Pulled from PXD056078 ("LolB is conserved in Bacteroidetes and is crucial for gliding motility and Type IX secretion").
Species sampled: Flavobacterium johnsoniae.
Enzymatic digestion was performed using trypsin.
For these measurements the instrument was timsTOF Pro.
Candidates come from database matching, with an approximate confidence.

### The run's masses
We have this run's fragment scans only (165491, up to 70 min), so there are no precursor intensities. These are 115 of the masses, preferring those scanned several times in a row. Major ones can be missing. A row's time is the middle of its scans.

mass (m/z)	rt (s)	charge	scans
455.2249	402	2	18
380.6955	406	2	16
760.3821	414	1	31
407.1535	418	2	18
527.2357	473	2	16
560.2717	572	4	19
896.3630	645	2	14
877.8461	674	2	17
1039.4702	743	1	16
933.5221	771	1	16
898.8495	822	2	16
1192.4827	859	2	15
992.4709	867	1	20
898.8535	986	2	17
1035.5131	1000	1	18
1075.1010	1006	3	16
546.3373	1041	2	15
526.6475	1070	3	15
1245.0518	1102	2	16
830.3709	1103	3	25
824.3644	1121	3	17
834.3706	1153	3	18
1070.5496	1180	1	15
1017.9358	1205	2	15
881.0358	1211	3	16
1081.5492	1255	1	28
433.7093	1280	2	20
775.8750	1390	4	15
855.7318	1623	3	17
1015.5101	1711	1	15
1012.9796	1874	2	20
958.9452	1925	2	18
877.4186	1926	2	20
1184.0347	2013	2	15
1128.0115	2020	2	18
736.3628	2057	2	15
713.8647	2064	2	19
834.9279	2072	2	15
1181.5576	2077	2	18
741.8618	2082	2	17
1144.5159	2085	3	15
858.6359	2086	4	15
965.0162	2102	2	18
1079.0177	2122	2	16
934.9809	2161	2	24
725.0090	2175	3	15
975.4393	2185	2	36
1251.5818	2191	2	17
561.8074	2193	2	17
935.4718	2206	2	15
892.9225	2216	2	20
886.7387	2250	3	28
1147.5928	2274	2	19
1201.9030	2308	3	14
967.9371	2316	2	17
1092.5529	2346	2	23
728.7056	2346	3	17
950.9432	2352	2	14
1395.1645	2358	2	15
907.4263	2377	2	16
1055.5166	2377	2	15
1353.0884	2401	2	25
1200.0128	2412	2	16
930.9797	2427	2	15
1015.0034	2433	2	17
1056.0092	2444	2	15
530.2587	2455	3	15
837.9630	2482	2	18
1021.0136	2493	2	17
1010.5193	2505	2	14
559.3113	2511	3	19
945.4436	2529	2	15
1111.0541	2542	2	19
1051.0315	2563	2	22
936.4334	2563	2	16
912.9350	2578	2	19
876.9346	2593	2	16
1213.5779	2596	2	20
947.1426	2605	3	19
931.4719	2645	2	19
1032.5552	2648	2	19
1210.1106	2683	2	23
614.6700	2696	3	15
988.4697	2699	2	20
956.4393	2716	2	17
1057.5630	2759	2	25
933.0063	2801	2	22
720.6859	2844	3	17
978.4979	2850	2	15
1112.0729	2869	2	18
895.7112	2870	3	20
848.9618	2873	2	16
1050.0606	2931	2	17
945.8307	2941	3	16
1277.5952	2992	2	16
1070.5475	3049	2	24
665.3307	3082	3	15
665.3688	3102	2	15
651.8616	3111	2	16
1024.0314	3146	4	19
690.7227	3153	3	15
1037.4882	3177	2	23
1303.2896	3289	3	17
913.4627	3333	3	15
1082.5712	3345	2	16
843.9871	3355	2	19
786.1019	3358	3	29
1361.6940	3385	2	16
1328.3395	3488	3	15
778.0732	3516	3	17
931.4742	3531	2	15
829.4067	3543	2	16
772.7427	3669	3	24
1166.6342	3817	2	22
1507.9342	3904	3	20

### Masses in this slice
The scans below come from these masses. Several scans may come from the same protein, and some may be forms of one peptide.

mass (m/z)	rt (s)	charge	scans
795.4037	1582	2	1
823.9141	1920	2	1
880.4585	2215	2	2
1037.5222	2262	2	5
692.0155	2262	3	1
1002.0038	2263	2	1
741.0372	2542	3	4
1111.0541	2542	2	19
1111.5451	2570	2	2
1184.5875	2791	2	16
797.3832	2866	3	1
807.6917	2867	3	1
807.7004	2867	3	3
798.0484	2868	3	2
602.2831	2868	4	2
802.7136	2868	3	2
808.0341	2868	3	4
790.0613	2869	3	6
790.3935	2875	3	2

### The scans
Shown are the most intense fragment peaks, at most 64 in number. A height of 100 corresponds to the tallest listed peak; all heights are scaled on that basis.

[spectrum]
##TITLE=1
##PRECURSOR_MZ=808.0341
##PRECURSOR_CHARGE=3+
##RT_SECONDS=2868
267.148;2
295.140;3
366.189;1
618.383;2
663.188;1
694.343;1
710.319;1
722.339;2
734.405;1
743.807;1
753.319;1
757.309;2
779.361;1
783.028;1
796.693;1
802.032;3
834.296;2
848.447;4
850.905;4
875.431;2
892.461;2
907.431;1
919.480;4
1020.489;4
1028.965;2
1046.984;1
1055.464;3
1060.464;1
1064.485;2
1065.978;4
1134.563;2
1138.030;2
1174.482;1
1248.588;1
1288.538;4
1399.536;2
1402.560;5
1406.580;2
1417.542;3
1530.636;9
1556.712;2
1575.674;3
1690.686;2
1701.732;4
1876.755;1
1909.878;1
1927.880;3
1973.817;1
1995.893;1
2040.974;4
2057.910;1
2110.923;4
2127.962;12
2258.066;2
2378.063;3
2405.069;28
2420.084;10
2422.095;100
Best match: FFAEDLGILDNNTADDAVTTVK, carrying an iron(III) ion in place of three protons (+52.911 Da) at an undetermined site (40%)
From: Outer membrane receptor proteins, mostly Fe transport (SAMN05444388_101690, A0A1M5H4G5) (or a close relative), if the peptide is right
What each peak is: 618.383 is y_6; 848.447 is y_8; 919.480 is y_9; 1134.563 is y_11; 1248.588 is y_12; 1927.880 is y_18; 1028.965 is y_19 2+; 2127.962 is y_20; 1064.485 is y_20 2+; 1138.030 is y_21 2+; 295.140 is b_2; 366.189 is b_3; 1174.482 is b_10; 1288.538 is b_11; 1402.560 is b_12; 1909.878 is y_18-H2O; 2110.923 is y_20-NH3; 1055.464 is y_20-H2O 2+; 267.148 is a_2; 802.032 is parent-H2O 3+; 2422.095 is parent

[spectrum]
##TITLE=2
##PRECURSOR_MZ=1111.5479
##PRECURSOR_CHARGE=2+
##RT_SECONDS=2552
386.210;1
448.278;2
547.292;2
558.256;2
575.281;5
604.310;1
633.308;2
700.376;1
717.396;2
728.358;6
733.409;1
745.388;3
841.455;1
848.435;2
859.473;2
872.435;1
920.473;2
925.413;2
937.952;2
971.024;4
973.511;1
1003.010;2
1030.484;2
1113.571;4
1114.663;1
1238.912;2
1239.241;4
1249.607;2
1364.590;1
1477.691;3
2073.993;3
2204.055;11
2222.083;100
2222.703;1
Best match: FAEDLGILDNNTADDAVTTVK (90%)
From: Outer membrane receptor proteins, mostly Fe transport (SAMN05444388_101690, A0A1M5H4G5) (or a close relative)
What each peak is: 448.278 is y_4; 733.409 is y_7; 848.435 is y_8; 937.952 is y_18 2+; 859.473 is b_8; 558.256 is b_5-H2O; 728.358 is b_7-H2O; 841.455 is b_8-H2O; 2222.083 is parent

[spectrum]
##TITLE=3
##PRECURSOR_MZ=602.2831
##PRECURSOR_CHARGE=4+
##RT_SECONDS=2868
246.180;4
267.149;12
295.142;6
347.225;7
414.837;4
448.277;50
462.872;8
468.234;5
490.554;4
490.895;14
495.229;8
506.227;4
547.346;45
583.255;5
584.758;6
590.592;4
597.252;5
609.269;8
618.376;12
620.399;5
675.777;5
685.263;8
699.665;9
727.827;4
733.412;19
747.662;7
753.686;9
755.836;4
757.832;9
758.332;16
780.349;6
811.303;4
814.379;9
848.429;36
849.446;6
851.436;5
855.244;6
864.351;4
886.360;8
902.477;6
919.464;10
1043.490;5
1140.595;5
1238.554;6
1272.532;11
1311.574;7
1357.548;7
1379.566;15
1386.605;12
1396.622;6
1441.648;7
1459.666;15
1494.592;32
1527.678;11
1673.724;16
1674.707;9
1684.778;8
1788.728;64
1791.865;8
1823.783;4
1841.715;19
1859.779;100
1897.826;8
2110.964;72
Best match: FFAENLGILDNNTADDAVTTVK and a calcium ion in place of two protons (+37.947 Da), position not fixed by the fragments (90%)
From: Outer membrane receptor proteins, mostly Fe transport (SAMN05444388_101690, A0A1M5H4G5)
What each peak is: 246.180 is y_2; 347.225 is y_3; 448.277 is y_4; 547.346 is y_5; 618.376 is y_6; 733.412 is y_7; 848.429 is y_8; 919.464 is y_9; 757.832 is y_14 2+; 814.379 is y_15 2+; 1684.778 is y_16; 295.142 is b_2; 495.229 is b_4; 609.269 is b_5; 1272.532 is b_11; 1386.605 is b_12; 1673.724 is b_15; 1788.728 is b_16; 1859.779 is b_17; 267.149 is a_2; 758.332 is y_14 2+ M+1

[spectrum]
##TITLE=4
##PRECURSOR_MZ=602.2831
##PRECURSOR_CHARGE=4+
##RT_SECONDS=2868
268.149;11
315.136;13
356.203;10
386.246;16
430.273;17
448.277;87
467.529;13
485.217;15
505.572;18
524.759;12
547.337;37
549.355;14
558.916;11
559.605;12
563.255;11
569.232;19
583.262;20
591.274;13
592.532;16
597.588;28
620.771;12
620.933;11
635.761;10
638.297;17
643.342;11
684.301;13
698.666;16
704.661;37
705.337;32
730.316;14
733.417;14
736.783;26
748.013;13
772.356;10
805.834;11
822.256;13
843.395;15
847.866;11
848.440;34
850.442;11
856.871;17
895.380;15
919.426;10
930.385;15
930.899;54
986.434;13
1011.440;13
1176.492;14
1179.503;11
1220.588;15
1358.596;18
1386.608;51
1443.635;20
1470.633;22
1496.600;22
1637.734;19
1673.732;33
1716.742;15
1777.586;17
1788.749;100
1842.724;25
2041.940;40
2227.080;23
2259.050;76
Best match: FFAENLGILDNNTADDAVTTVK, carrying a calcium ion in place of two protons (+37.947 Da) at an undetermined site (40%)
From: Outer membrane receptor proteins, mostly Fe transport (SAMN05444388_101690, A0A1M5H4G5), if the peptide is right
What each peak is: 448.277 is y_4; 547.337 is y_5; 733.417 is y_7; 848.440 is y_8; 2259.050 is y_21; 1386.608 is b_12; 1673.732 is b_15; 1788.749 is b_16; 430.273 is y_4-H2O; 705.337 is b_6-NH3; 1470.633 is b_13-NH3; 1842.724 is b_17-NH3

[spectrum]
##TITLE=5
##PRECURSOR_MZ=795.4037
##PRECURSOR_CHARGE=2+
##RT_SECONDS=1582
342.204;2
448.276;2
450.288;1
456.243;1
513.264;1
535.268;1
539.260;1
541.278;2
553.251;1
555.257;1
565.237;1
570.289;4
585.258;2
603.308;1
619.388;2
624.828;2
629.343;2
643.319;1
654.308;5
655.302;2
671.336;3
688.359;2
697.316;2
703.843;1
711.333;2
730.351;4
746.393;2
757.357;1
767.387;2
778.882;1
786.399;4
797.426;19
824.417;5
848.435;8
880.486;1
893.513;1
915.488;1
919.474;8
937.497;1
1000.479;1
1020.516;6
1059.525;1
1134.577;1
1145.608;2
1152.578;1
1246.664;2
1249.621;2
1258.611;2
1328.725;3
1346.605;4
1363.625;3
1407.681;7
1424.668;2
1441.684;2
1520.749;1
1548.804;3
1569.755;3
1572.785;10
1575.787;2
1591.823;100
Compared with scan 3, this peptide measures about 816.31 Da lighter. The peaks in common include that scan's y_4, y_8 and y_9. Shifted by that mass: scan 3's b_12 to 570.289 (b_5 here).
Best match: ILDNNTADDAVTTVK (99%)
From: Outer membrane receptor proteins, mostly Fe transport (SAMN05444388_101690, A0A1M5H4G5)
What each peak is: 448.276 is y_4; 848.435 is y_8; 919.474 is y_9; 1020.516 is y_10; 1134.577 is y_11; 1363.625 is y_13; 342.204 is b_3; 456.243 is b_4; 570.289 is b_5; 671.336 is b_6; 1346.605 is y_13-NH3; 730.351 is y_14-NH3 2+; 553.251 is b_5-NH3; 654.308 is b_6-NH3; 786.399 is parent-H2O 2+

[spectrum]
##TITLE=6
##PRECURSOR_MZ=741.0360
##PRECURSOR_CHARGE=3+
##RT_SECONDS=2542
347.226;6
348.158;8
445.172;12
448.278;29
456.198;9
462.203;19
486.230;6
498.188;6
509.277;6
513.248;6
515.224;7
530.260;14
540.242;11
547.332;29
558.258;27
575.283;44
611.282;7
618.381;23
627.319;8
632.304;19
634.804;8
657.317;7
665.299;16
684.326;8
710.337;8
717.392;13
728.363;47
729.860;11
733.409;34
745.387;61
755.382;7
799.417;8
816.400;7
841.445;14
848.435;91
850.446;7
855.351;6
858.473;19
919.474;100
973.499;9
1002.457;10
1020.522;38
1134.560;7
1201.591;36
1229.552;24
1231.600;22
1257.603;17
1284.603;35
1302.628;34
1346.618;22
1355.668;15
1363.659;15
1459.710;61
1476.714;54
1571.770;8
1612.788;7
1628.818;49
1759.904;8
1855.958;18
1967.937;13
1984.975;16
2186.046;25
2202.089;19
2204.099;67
Relative to scan 5, this peptide measures about 631.29 Da heavier. The peaks in common include that scan's y_4, y_8, y_9, y_10 and y_11. Moved by the same mass: scan 5's b_3 to 973.499 (b_9 here), b_5 to 1201.591 (b_11 here), b_6 to 1302.628 (b_12 here).
Best match: FAENLGILDNNTADDAVTTVK (99%)
From: Outer membrane receptor proteins, mostly Fe transport (SAMN05444388_101690, A0A1M5H4G5)
What each peak is: 347.226 is y_3; 448.278 is y_4; 618.381 is y_6; 733.409 is y_7; 848.435 is y_8; 919.474 is y_9; 1020.522 is y_10; 1134.560 is y_11; 1476.714 is y_14; 1759.904 is y_17; 348.158 is b_3; 462.203 is b_4; 575.283 is b_5; 632.304 is b_6; 745.387 is b_7; 858.473 is b_8; 973.499 is b_9; 1201.591 is b_11; 1302.628 is b_12; 1346.618 is y_13-NH3; 1459.710 is y_14-NH3; 729.860 is y_14-H2O 2+; 1628.818 is y_16-H2O; 1855.958 is y_18-H2O; 1984.975 is y_19-H2O; 445.172 is b_4-NH3; 558.258 is b_5-NH3; 728.363 is b_7-NH3; 841.445 is b_8-NH3; 1355.668 is b_13-H2O; 717.392 is a_7

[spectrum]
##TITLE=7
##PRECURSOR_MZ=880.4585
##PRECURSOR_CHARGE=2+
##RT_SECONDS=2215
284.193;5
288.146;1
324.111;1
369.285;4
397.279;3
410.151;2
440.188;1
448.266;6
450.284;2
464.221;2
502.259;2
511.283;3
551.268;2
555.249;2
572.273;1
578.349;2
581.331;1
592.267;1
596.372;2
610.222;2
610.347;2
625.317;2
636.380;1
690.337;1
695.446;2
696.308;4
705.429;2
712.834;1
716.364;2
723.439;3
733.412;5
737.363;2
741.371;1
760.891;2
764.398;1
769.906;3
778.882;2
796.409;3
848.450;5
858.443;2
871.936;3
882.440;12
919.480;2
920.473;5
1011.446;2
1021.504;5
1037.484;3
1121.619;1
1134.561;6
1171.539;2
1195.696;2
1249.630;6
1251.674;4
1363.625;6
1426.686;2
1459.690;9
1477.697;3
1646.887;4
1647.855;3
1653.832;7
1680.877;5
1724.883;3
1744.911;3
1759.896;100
Against scan 5, this peptide measures about 170.11 Da heavier. The peaks in common include that scan's y_8, y_9, y_11 and y_13.
Best match: LGILDNNTADDAVTTVK (85%)
From: Outer membrane receptor proteins, mostly Fe transport (SAMN05444388_101690, A0A1M5H4G5)
What each peak is: 733.412 is y_7; 848.450 is y_8; 919.480 is y_9; 1134.561 is y_11; 1363.625 is y_13; 284.193 is b_3; 397.279 is b_4; 502.259 is y_10-NH3 2+; 1459.690 is y_14-NH3; 369.285 is a_4; 871.936 is parent-NH3 2+; 1759.896 is parent

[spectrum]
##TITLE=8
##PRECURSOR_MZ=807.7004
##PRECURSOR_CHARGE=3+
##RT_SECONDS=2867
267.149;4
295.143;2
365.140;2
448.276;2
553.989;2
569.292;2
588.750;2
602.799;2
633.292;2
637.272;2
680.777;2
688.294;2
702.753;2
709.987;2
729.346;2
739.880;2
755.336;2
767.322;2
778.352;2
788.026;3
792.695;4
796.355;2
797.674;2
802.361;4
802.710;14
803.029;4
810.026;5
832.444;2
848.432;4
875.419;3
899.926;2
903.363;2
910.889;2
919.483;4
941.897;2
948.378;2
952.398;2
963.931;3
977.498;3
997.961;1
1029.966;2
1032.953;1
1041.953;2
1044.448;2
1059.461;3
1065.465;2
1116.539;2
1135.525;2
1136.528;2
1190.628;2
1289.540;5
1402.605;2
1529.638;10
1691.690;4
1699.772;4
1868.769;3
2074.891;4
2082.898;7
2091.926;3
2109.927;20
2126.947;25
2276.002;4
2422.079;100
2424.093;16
Best match: FFAENLGILDNNTADDAVTTVK, carrying an iron(III) ion in place of three protons (+52.911 Da) at an undetermined site (40%)
From: Outer membrane receptor proteins, mostly Fe transport (SAMN05444388_101690, A0A1M5H4G5), if the peptide is right
What each peak is: 448.276 is y_4; 848.432 is y_8; 919.483 is y_9; 1529.638 is y_14; 963.931 is y_18 2+; 2126.947 is y_20; 295.143 is b_2; 2074.891 is b_19; 1116.539 is y_11-H2O; 2109.927 is y_20-NH3; 875.419 is b_8-NH3; 267.149 is a_2

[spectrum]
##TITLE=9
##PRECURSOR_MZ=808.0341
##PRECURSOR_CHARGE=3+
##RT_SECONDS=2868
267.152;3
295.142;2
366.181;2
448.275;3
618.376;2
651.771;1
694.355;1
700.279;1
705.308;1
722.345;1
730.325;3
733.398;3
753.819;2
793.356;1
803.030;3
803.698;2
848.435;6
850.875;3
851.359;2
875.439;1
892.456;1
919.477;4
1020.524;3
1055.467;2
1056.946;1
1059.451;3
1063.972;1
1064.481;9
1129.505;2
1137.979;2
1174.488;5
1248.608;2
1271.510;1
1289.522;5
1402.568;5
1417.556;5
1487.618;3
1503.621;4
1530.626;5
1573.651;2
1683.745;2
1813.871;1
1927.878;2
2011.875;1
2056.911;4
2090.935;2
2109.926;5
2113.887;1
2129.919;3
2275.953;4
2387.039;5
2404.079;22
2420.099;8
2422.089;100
Relative to scan 2, this peptide measures about 200.00 Da heavier. The peaks in common include scan 2's y_4, y_7 and y_8. Shifted by that mass: scan 2's b_8 to 1059.451 (b_9 here).
Best match: FFAEDLGILDNNTADDAVTTVK with an iron(III) ion in place of three protons (+52.911 Da); the site is not settled (90%)
From: Outer membrane receptor proteins, mostly Fe transport (SAMN05444388_101690, A0A1M5H4G5) (or a close relative)
What each peak is: 448.275 is y_4; 618.376 is y_6; 733.398 is y_7; 848.435 is y_8; 919.477 is y_9; 1020.524 is y_10; 1248.608 is y_12; 1927.878 is y_18; 2056.911 is y_19; 1064.481 is y_20 2+; 1137.979 is y_21 2+; 295.142 is b_2; 366.181 is b_3; 1059.451 is b_9; 1402.568 is b_12; 1503.621 is b_13; 2275.953 is b_21; 2109.926 is y_20-H2O; 1055.467 is y_20-H2O 2+; 1129.505 is y_21-NH3 2+; 267.152 is a_2

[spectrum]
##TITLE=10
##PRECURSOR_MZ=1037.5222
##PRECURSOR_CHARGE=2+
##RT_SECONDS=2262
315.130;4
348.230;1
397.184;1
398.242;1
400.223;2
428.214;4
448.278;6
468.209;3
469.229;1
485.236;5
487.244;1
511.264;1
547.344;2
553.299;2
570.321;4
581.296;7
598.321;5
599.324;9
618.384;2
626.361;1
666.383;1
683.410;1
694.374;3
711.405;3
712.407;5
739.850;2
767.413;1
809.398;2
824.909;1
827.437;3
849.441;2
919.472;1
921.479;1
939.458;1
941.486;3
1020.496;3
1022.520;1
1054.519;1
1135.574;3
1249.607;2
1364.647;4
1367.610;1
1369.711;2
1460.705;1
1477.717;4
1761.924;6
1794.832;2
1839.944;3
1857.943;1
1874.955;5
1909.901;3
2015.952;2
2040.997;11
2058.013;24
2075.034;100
Compared with scan 6, this peptide measures about 147.06 Da lighter. Recurring here: scan 6's y_4, y_6 and y_9. Moved by the same mass: scan 6's b_6 to 485.236 (b_5 here), b_7 to 598.321 (b_6 here), b_8 to 711.405 (b_7 here), b_11 to 1054.519 (b_10 here).
Best match: AENLGILDNNTADDAVTTVK (99%)
From: Outer membrane receptor proteins, mostly Fe transport (SAMN05444388_101690, A0A1M5H4G5)
What each peak is: 448.278 is y_4; 547.344 is y_5; 618.384 is y_6; 919.472 is y_9; 315.130 is b_3; 428.214 is b_4; 485.236 is b_5; 598.321 is b_6; 711.405 is b_7; 1054.519 is b_10; 468.209 is b_5-NH3; 581.296 is b_6-NH3; 694.374 is b_7-NH3; 809.398 is b_8-NH3; 1909.901 is b_19-H2O; 400.223 is a_4; 683.410 is a_7

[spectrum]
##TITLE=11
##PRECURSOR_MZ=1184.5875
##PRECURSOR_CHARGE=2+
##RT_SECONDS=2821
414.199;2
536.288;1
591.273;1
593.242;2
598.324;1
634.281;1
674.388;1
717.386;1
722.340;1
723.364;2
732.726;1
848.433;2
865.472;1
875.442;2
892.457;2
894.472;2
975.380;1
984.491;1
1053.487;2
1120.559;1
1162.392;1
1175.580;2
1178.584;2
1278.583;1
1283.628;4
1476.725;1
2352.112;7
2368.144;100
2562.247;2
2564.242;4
Relative to scan 6, this peptide measures about 147.07 Da heavier. The peaks in common include that scan's y_8 and y_14. Shifted by that mass: scan 6's b_5 to 722.340 (b_6 here), b_7 to 892.457 (b_8 here), b_9 to 1120.559 (b_10 here).
Best match: FFAENLGILDNNTADDAVTTVK (60%)
From: Outer membrane receptor proteins, mostly Fe transport (SAMN05444388_101690, A0A1M5H4G5), if the peptide is right
What each peak is: 848.433 is y_8; 1476.725 is y_14; 722.340 is b_6; 892.457 is b_8; 1120.559 is b_10; 875.442 is b_8-NH3; 1175.580 is parent-H2O 2+; 2368.144 is parent

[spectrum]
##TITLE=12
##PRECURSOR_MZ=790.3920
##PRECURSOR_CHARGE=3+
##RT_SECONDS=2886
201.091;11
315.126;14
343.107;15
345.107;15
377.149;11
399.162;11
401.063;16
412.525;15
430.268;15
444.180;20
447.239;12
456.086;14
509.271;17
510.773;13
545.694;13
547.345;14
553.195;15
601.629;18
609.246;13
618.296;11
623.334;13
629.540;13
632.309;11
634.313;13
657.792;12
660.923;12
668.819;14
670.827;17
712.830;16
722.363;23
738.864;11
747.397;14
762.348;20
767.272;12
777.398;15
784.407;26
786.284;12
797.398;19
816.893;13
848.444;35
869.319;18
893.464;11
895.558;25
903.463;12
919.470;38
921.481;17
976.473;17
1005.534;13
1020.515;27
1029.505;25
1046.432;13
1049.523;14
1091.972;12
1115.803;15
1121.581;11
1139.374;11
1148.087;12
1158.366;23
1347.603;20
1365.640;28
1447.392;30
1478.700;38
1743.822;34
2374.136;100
Relative to scan 9, this peptide measures about 52.93 Da lighter. Recurring here: that scan's y_8, y_9 and y_10.
Best match: FFAEDLGILDNNTADDAVTTVK (60%)
From: Outer membrane receptor proteins, mostly Fe transport (SAMN05444388_101690, A0A1M5H4G5) (or a close relative), if the peptide is right
What each peak is: 547.345 is y_5; 848.444 is y_8; 919.470 is y_9; 1020.515 is y_10; 510.773 is y_10 2+; 738.864 is y_14 2+; 430.268 is y_4-H2O; 1029.505 is y_20-NH3 2+; 762.348 is b_7-H2O

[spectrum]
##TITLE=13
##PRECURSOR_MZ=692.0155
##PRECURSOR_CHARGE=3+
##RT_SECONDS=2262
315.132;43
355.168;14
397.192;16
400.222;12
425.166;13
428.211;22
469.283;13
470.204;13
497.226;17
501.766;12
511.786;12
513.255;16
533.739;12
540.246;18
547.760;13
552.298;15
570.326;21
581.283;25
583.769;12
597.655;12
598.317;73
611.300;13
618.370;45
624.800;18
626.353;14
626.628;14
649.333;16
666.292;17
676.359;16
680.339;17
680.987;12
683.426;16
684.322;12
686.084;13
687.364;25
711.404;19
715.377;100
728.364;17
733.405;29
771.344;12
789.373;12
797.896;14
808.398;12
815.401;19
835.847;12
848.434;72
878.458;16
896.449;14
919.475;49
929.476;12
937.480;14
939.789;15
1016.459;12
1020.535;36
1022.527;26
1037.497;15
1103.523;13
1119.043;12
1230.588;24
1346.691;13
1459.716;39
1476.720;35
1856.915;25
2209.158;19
The same neutral mass as scan 10, in a different charge state and at about the same time. Recurring here: scan 10's b_3, b_4, b_6, b_7, y_6 and y_9.
Best match: AENLGILDNNTADDAVTTVK (99%)
From: Outer membrane receptor proteins, mostly Fe transport (SAMN05444388_101690, A0A1M5H4G5)
What each peak is: 618.370 is y_6; 733.405 is y_7; 848.434 is y_8; 919.475 is y_9; 1020.535 is y_10; 624.800 is y_12 2+; 1476.720 is y_14; 937.480 is y_18 2+; 315.132 is b_3; 428.211 is b_4; 598.317 is b_6; 711.404 is b_7; 501.766 is y_10-H2O 2+; 1230.588 is y_12-H2O; 1459.716 is y_14-NH3; 815.401 is y_16-NH3 2+; 1856.915 is y_18-NH3; 581.283 is b_6-NH3; 1037.497 is b_10-NH3; 400.222 is a_4; 570.326 is a_6

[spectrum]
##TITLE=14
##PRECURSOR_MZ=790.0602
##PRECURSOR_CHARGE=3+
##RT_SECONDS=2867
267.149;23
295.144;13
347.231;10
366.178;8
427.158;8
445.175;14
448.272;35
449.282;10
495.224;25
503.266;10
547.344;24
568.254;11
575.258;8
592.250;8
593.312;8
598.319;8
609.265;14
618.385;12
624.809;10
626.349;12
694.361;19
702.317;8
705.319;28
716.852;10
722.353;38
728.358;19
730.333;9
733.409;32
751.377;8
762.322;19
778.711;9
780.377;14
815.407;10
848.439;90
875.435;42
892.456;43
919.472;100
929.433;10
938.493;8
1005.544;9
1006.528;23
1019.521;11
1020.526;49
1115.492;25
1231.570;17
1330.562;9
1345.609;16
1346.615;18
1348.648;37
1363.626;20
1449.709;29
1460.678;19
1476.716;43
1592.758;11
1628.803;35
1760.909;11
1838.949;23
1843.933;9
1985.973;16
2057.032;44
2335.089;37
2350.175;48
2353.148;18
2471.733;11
Compared with scan 3, the neutral mass is about 37.94 Da lighter. Recurring here: that scan's b_5, y_3, y_4, y_5, y_6, y_7, y_8 and y_9. Shifted by that mass: scan 3's b_12 to 1348.648.
Best match: FFAENLGILDNNTADDAVTTVK (99%)
From: Outer membrane receptor proteins, mostly Fe transport (SAMN05444388_101690, A0A1M5H4G5)
What each peak is: 347.231 is y_3; 448.272 is y_4; 547.344 is y_5; 618.385 is y_6; 733.409 is y_7; 848.439 is y_8; 919.472 is y_9; 1020.526 is y_10; 624.809 is y_12 2+; 1363.626 is y_13; 1476.716 is y_14; 295.144 is b_2; 366.178 is b_3; 495.224 is b_4; 609.265 is b_5; 722.353 is b_6; 892.456 is b_8; 1005.544 is b_9; 1348.648 is b_12; 1449.709 is b_13; 1231.570 is y_12-NH3; 1345.609 is y_13-H2O; 1346.615 is y_13-NH3; 1628.803 is y_16-H2O; 815.407 is y_16-NH3 2+; 1985.973 is y_19-NH3; 2057.032 is y_20-NH3; 592.250 is b_5-NH3; 705.319 is b_6-NH3; 875.435 is b_8-NH3; 267.149 is a_2

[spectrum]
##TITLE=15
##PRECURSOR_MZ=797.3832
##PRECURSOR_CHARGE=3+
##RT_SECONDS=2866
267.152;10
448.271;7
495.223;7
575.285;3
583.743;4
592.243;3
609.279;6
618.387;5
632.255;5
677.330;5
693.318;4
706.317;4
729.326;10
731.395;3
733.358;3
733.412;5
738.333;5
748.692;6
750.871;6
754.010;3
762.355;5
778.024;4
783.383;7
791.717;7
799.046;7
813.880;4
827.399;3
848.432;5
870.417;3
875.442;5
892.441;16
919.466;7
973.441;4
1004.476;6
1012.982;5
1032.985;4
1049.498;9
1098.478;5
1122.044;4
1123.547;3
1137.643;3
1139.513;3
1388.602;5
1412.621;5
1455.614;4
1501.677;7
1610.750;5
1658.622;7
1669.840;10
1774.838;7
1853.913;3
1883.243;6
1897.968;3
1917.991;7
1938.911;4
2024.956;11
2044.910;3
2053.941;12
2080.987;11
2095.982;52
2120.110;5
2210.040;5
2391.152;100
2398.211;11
Compared with scan 14, the neutral mass is about 21.97 Da heavier. The peaks in common include that scan's b_4, b_8, y_4, y_6, y_7, y_8 and y_9.
Best match: FFAENLGILDNNTADDAVTTVK, carrying a sodium ion in place of a proton (+21.982 Da) at an undetermined site (90%)
From: Outer membrane receptor proteins, mostly Fe transport (SAMN05444388_101690, A0A1M5H4G5)
What each peak is: 448.271 is y_4; 618.387 is y_6; 733.412 is y_7; 848.432 is y_8; 919.466 is y_9; 693.318 is y_13 2+; 2024.956 is y_19; 1012.982 is y_19 2+; 2095.982 is y_20; 1122.044 is y_21 2+; 495.223 is b_4; 892.441 is b_8; 1004.476 is y_19-NH3 2+; 592.243 is b_5-NH3; 762.355 is b_7-NH3; 875.442 is b_8-NH3; 267.152 is a_2; 791.717 is parent-NH3 3+

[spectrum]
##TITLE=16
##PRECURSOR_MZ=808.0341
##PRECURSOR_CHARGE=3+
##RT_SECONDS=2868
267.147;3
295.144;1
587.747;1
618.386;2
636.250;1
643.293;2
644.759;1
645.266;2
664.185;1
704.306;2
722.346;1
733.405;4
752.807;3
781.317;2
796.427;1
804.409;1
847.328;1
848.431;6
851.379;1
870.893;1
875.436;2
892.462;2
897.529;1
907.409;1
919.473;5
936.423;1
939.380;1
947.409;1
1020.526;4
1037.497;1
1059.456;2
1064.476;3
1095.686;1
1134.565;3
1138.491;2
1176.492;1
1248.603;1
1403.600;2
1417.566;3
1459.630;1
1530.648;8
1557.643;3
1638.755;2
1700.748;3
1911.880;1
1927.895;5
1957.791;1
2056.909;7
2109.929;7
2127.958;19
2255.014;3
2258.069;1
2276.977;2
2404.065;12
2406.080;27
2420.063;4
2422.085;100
Best match: FFAEDLGILDNNTADDAVTTVK, carrying an iron(III) ion in place of three protons (+52.911 Da) at an undetermined site (40%)
From: Outer membrane receptor proteins, mostly Fe transport (SAMN05444388_101690, A0A1M5H4G5) (or a close relative), if the peptide is right
What each peak is: 618.386 is y_6; 733.405 is y_7; 848.431 is y_8; 919.473 is y_9; 1020.526 is y_10; 1134.565 is y_11; 1248.603 is y_12; 2056.909 is y_19; 2127.958 is y_20; 1064.476 is y_20 2+; 295.144 is b_2; 1059.456 is b_9; 2109.929 is y_20-H2O; 1957.791 is b_18-NH3; 267.147 is a_2; 2422.085 is parent

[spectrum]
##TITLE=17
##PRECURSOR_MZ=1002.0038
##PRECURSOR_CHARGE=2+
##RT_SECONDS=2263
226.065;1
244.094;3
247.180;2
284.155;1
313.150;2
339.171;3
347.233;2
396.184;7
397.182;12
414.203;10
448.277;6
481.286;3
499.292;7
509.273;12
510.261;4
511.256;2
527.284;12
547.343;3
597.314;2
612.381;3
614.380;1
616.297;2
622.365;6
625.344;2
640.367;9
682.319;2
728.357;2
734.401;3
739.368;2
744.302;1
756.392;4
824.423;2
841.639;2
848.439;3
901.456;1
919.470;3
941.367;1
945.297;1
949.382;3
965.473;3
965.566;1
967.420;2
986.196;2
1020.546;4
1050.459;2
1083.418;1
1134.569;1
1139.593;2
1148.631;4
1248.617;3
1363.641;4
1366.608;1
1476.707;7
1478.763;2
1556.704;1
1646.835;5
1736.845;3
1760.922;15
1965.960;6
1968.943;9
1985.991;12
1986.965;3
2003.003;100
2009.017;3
Compared with scan 13, this peptide measures about 71.03 Da lighter. Shared peaks include scan 13's y_8, y_9 and y_14. Shifted by that mass: that scan's b_3 to 244.094 (b_2 here), b_6 to 527.284 (b_5 here), b_7 to 640.367 (b_6 here), y_6 to 547.343 (y_5 here).
Best match: ENLGILDNNTADDAVTTVK (99%)
From: Outer membrane receptor proteins, mostly Fe transport (SAMN05444388_101690, A0A1M5H4G5)
What each peak is: 347.233 is y_3; 448.277 is y_4; 547.343 is y_5; 848.439 is y_8; 919.470 is y_9; 1134.569 is y_11; 1248.617 is y_12; 1363.641 is y_13; 682.319 is y_13 2+; 1476.707 is y_14; 1646.835 is y_16; 244.094 is b_2; 414.203 is b_4; 527.284 is b_5; 640.367 is b_6; 901.456 is y_9-H2O; 616.297 is y_12-NH3 2+; 339.171 is b_3-H2O; 396.184 is b_4-H2O; 509.273 is b_5-H2O; 510.261 is b_5-NH3; 622.365 is b_6-H2O; 965.473 is b_9-H2O; 499.292 is a_5; 2003.003 is parent

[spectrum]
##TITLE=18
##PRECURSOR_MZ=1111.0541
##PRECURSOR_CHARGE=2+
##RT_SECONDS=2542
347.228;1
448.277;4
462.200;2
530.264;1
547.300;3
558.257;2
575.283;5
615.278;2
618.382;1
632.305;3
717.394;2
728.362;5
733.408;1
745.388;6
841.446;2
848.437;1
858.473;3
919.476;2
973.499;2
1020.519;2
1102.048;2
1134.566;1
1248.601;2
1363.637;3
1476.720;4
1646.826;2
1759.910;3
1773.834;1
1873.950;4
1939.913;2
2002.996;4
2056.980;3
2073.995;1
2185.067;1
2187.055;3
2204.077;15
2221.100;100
The same neutral mass as scan 6, in a different charge state and at about the same time. The peaks in common include scan 6's y_6, y_7, y_8, y_9, y_10, y_11, y_14 and y_17.
Best match: FAENLGILDNNTADDAVTTVK (99%)
From: Outer membrane receptor proteins, mostly Fe transport (SAMN05444388_101690, A0A1M5H4G5)
What each peak is: 347.228 is y_3; 448.277 is y_4; 618.382 is y_6; 733.408 is y_7; 848.437 is y_8; 919.476 is y_9; 1020.519 is y_10; 1134.566 is y_11; 1248.601 is y_12; 1363.637 is y_13; 1476.720 is y_14; 1646.826 is y_16; 1759.910 is y_17; 1873.950 is y_18; 2002.996 is y_19; 462.200 is b_4; 575.283 is b_5; 632.305 is b_6; 745.388 is b_7; 858.473 is b_8; 973.499 is b_9; 1773.834 is b_17; 558.257 is b_5-NH3; 615.278 is b_6-NH3; 728.362 is b_7-NH3; 841.446 is b_8-NH3; 2056.980 is b_20-H2O; 717.394 is a_7; 1102.048 is parent-H2O 2+; 2221.100 is parent

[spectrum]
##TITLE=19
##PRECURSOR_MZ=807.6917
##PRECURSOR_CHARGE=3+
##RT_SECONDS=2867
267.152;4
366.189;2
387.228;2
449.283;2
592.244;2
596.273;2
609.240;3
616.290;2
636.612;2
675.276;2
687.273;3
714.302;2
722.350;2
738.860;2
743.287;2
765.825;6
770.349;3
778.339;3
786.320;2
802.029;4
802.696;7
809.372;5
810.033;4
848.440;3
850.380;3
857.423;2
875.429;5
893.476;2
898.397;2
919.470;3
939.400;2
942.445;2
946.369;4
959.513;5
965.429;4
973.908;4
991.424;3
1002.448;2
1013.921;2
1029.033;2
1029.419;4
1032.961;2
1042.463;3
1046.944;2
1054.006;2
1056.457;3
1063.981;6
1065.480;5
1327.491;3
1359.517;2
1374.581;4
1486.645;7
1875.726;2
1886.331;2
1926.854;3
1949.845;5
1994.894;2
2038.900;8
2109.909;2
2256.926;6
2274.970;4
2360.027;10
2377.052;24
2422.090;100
Best match: FFAENLGILDNNTADDAVTTVK with an iron(III) ion in place of three protons (+52.911 Da) (unlocalised) (40%)
From: Outer membrane receptor proteins, mostly Fe transport (SAMN05444388_101690, A0A1M5H4G5), if the peptide is right
What each peak is: 848.440 is y_8; 919.470 is y_9; 850.380 is y_16 2+; 1926.854 is y_18; 1063.981 is y_20 2+; 722.350 is b_6; 2274.970 is b_21; 616.290 is y_12-NH3 2+; 898.397 is y_17-NH3 2+; 2038.900 is y_19-NH3; 2109.909 is y_20-NH3; 592.244 is b_5-NH3; 875.429 is b_8-NH3; 2256.926 is b_21-H2O; 267.152 is a_2; 802.029 is parent-NH3 3+

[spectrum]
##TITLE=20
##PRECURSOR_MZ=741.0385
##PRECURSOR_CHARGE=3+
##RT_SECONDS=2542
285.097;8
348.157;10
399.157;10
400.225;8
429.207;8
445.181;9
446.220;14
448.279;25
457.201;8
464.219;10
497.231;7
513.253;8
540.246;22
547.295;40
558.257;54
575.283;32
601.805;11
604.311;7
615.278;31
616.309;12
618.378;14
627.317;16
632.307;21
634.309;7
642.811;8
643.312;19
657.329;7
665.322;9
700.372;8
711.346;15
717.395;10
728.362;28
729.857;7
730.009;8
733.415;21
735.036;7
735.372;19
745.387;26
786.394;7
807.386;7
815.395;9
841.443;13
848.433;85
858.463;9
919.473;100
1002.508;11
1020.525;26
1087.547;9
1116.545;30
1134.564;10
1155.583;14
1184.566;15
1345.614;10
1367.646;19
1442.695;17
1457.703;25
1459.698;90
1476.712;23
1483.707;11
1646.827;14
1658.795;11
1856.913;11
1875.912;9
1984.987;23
Same neutral mass as scan 18, at another charge and at about the same time. The peaks in common include that scan's y_6, y_7, y_8, y_9, y_10, y_11, y_14 and y_16.
Best match: FAENLGILDNNTADDAVTTVK (99%)
From: Outer membrane receptor proteins, mostly Fe transport (SAMN05444388_101690, A0A1M5H4G5)
What each peak is: 448.279 is y_4; 618.378 is y_6; 733.415 is y_7; 848.433 is y_8; 919.473 is y_9; 1020.525 is y_10; 1134.564 is y_11; 1476.712 is y_14; 1646.827 is y_16; 348.157 is b_3; 575.283 is b_5; 632.307 is b_6; 745.387 is b_7; 858.463 is b_8; 1087.547 is b_10; 1002.508 is y_10-H2O; 1116.545 is y_11-H2O; 1345.614 is y_13-H2O; 1459.698 is y_14-NH3; 729.857 is y_14-H2O 2+; 786.394 is y_15-H2O 2+; 815.395 is y_16-NH3 2+; 1856.913 is y_18-NH3; 1984.987 is y_19-H2O; 558.257 is b_5-NH3; 615.278 is b_6-NH3; 728.362 is b_7-NH3; 841.443 is b_8-NH3; 1184.566 is b_11-NH3; 604.311 is a_6; 717.395 is a_7; 735.036 is parent-H2O 3+; 735.372 is parent-NH3 3+; 457.201 is int. LDNN

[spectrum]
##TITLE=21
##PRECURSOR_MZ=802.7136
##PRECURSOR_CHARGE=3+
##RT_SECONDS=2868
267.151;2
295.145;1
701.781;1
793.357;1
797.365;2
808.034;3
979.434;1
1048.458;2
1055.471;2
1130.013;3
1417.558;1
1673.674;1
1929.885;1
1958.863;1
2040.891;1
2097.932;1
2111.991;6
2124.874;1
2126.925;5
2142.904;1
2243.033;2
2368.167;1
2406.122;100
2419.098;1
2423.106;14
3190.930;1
Best match: FFAENLGILDNNTADDAVTTVK + a potassium ion in place of a proton (+37.956 Da) (site open) (40%)
From: Outer membrane receptor proteins, mostly Fe transport (SAMN05444388_101690, A0A1M5H4G5), if the peptide is right
What each peak is: 2111.991 is y_20; 1130.013 is y_21 2+; 295.145 is b_2; 1958.863 is b_18; 2142.904 is b_20-H2O; 2243.033 is b_21-NH3; 267.151 is a_2; 2406.122 is parent

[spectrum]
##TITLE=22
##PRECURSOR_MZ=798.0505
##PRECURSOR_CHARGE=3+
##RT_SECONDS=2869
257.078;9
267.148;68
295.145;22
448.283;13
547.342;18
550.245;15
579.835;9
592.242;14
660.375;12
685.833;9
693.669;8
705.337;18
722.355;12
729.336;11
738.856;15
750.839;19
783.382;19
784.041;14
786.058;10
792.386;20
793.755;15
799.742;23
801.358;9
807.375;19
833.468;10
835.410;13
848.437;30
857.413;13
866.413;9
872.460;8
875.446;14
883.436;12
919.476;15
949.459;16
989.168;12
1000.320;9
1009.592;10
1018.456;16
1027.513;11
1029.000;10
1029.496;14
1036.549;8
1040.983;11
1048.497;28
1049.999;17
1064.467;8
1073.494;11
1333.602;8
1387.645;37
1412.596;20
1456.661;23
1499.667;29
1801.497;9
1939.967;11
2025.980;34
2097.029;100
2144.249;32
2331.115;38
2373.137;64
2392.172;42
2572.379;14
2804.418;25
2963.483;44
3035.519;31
Best match: FFAENLGILDNNTADDAVTTVK and an aluminium ion in place of three protons (+23.958 Da), position not fixed by the fragments (40%)
From: Outer membrane receptor proteins, mostly Fe transport (SAMN05444388_101690, A0A1M5H4G5), if the peptide is right
What each peak is: 448.283 is y_4; 547.342 is y_5; 848.437 is y_8; 919.476 is y_9; 750.839 is y_14 2+; 807.375 is y_15 2+; 949.459 is y_18 2+; 295.145 is b_2; 722.355 is b_6; 883.436 is y_17-H2O 2+; 1040.983 is y_20-NH3 2+; 592.242 is b_5-NH3; 705.337 is b_6-NH3; 875.446 is b_8-NH3; 1456.661 is b_13-NH3; 267.148 is a_2; 792.386 is parent-NH3 3+

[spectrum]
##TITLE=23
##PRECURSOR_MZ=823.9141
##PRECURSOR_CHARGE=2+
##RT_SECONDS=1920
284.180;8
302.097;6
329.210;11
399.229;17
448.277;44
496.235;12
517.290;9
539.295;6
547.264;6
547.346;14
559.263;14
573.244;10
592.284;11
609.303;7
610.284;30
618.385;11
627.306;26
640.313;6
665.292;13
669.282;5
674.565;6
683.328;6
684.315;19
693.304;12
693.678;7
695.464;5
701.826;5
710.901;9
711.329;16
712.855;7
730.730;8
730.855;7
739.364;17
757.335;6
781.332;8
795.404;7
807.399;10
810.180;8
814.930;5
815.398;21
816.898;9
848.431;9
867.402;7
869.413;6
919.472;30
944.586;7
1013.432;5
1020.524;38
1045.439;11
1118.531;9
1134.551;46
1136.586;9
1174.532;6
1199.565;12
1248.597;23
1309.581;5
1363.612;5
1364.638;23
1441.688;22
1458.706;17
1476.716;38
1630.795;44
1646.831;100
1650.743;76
Compared with scan 5, the neutral mass is about 57.02 Da heavier. Shared peaks include scan 5's y_4, y_8, y_9, y_10 and y_13. Moved by the same mass: that scan's b_3 to 399.229 (b_4 here), b_5 to 627.306 (b_6 here).
Best match: GILDNNTADDAVTTVK (99%)
From: Outer membrane receptor proteins, mostly Fe transport (SAMN05444388_101690, A0A1M5H4G5)
What each peak is: 448.277 is y_4; 547.346 is y_5; 618.385 is y_6; 848.431 is y_8; 919.472 is y_9; 1020.524 is y_10; 1134.551 is y_11; 1248.597 is y_12; 1363.612 is y_13; 1476.716 is y_14; 795.404 is y_15 2+; 399.229 is b_4; 627.306 is b_6; 1199.565 is b_12; 559.263 is y_11-NH3 2+; 1458.706 is y_14-H2O; 496.235 is b_5-NH3; 609.303 is b_6-H2O; 610.284 is b_6-NH3; 711.329 is b_7-NH3; 815.398 is parent-NH3 2+; 1646.831 is parent; 302.097 is int. ADD

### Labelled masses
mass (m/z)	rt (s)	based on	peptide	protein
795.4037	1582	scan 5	ILDNNTADDAVTTVK	Outer membrane receptor proteins, mostly Fe transport (A0A1M5H4G5)
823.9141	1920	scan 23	GILDNNTADDAVTTVK	Outer membrane receptor proteins, mostly Fe transport (A0A1M5H4G5)
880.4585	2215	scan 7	LGILDNNTADDAVTTVK	Outer membrane receptor proteins, mostly Fe transport (A0A1M5H4G5)
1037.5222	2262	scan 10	AENLGILDNNTADDAVTTVK	Outer membrane receptor proteins, mostly Fe transport (A0A1M5H4G5)
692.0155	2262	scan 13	AENLGILDNNTADDAVTTVK	Outer membrane receptor proteins, mostly Fe transport (A0A1M5H4G5)
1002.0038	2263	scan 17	ENLGILDNNTADDAVTTVK	Outer membrane receptor proteins, mostly Fe transport (A0A1M5H4G5)
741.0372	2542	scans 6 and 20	FAENLGILDNNTADDAVTTVK	Outer membrane receptor proteins, mostly Fe transport (A0A1M5H4G5)
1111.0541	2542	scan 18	FAENLGILDNNTADDAVTTVK	Outer membrane receptor proteins, mostly Fe transport (A0A1M5H4G5)
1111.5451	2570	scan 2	FAEDLGILDNNTADDAVTTVK	Outer membrane receptor proteins, mostly Fe transport (A0A1M5H4G5) (or a close relative)
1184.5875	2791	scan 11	FFAENLGILDNNTADDAVTTVK (uncertain)	Outer membrane receptor proteins, mostly Fe transport (A0A1M5H4G5), if the peptide is right
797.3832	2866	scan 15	FFAENLGILDNNTADDAVTTVK with a sodium ion in place of a proton (+21.982 Da); the site is not settled	Outer membrane receptor proteins, mostly Fe transport (A0A1M5H4G5)
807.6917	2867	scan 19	FFAENLGILDNNTADDAVTTVK + an iron(III) ion in place of three protons (+52.911 Da) (site open) (only a guess)	Outer membrane receptor proteins, mostly Fe transport (A0A1M5H4G5), if the peptide is right
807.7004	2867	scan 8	FFAENLGILDNNTADDAVTTVK with an iron(III) ion in place of three protons (+52.911 Da) (unlocalised) (only a guess)	Outer membrane receptor proteins, mostly Fe transport (A0A1M5H4G5), if the peptide is right
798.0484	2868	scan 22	FFAENLGILDNNTADDAVTTVK with an aluminium ion in place of three protons (+23.958 Da); the site is not settled (only a guess)	Outer membrane receptor proteins, mostly Fe transport (A0A1M5H4G5), if the peptide is right
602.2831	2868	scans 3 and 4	FFAENLGILDNNTADDAVTTVK with a calcium ion in place of two protons (+37.947 Da); the site is not settled	Outer membrane receptor proteins, mostly Fe transport (A0A1M5H4G5)
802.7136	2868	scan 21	FFAENLGILDNNTADDAVTTVK plus a potassium ion in place of a proton (+37.956 Da), site not determined (only a guess)	Outer membrane receptor proteins, mostly Fe transport (A0A1M5H4G5), if the peptide is right
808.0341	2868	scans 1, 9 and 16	FFAEDLGILDNNTADDAVTTVK, carrying an iron(III) ion in place of three protons (+52.911 Da) at an undetermined site	Outer membrane receptor proteins, mostly Fe transport (A0A1M5H4G5) (or a close relative)
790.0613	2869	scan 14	FFAENLGILDNNTADDAVTTVK	Outer membrane receptor proteins, mostly Fe transport (A0A1M5H4G5)
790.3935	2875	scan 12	FFAEDLGILDNNTADDAVTTVK (uncertain)	Outer membrane receptor proteins, mostly Fe transport (A0A1M5H4G5) (or a close relative), if the peptide is right

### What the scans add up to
- Scans 2, 3, 5, 6, 7, 9, 10, 13, 14, 15, 17, 18, 20 and 23: 9 peptides of Outer membrane receptor proteins, mostly Fe transport (SAMN05444388_101690, A0A1M5H4G5). These scans cover residues 594-615 of its 879 residues. 2 of the peptides could also come from a close relative. Scans 1, 4, 8, 11, 12, 16, 19, 21 and 22 may belong here too.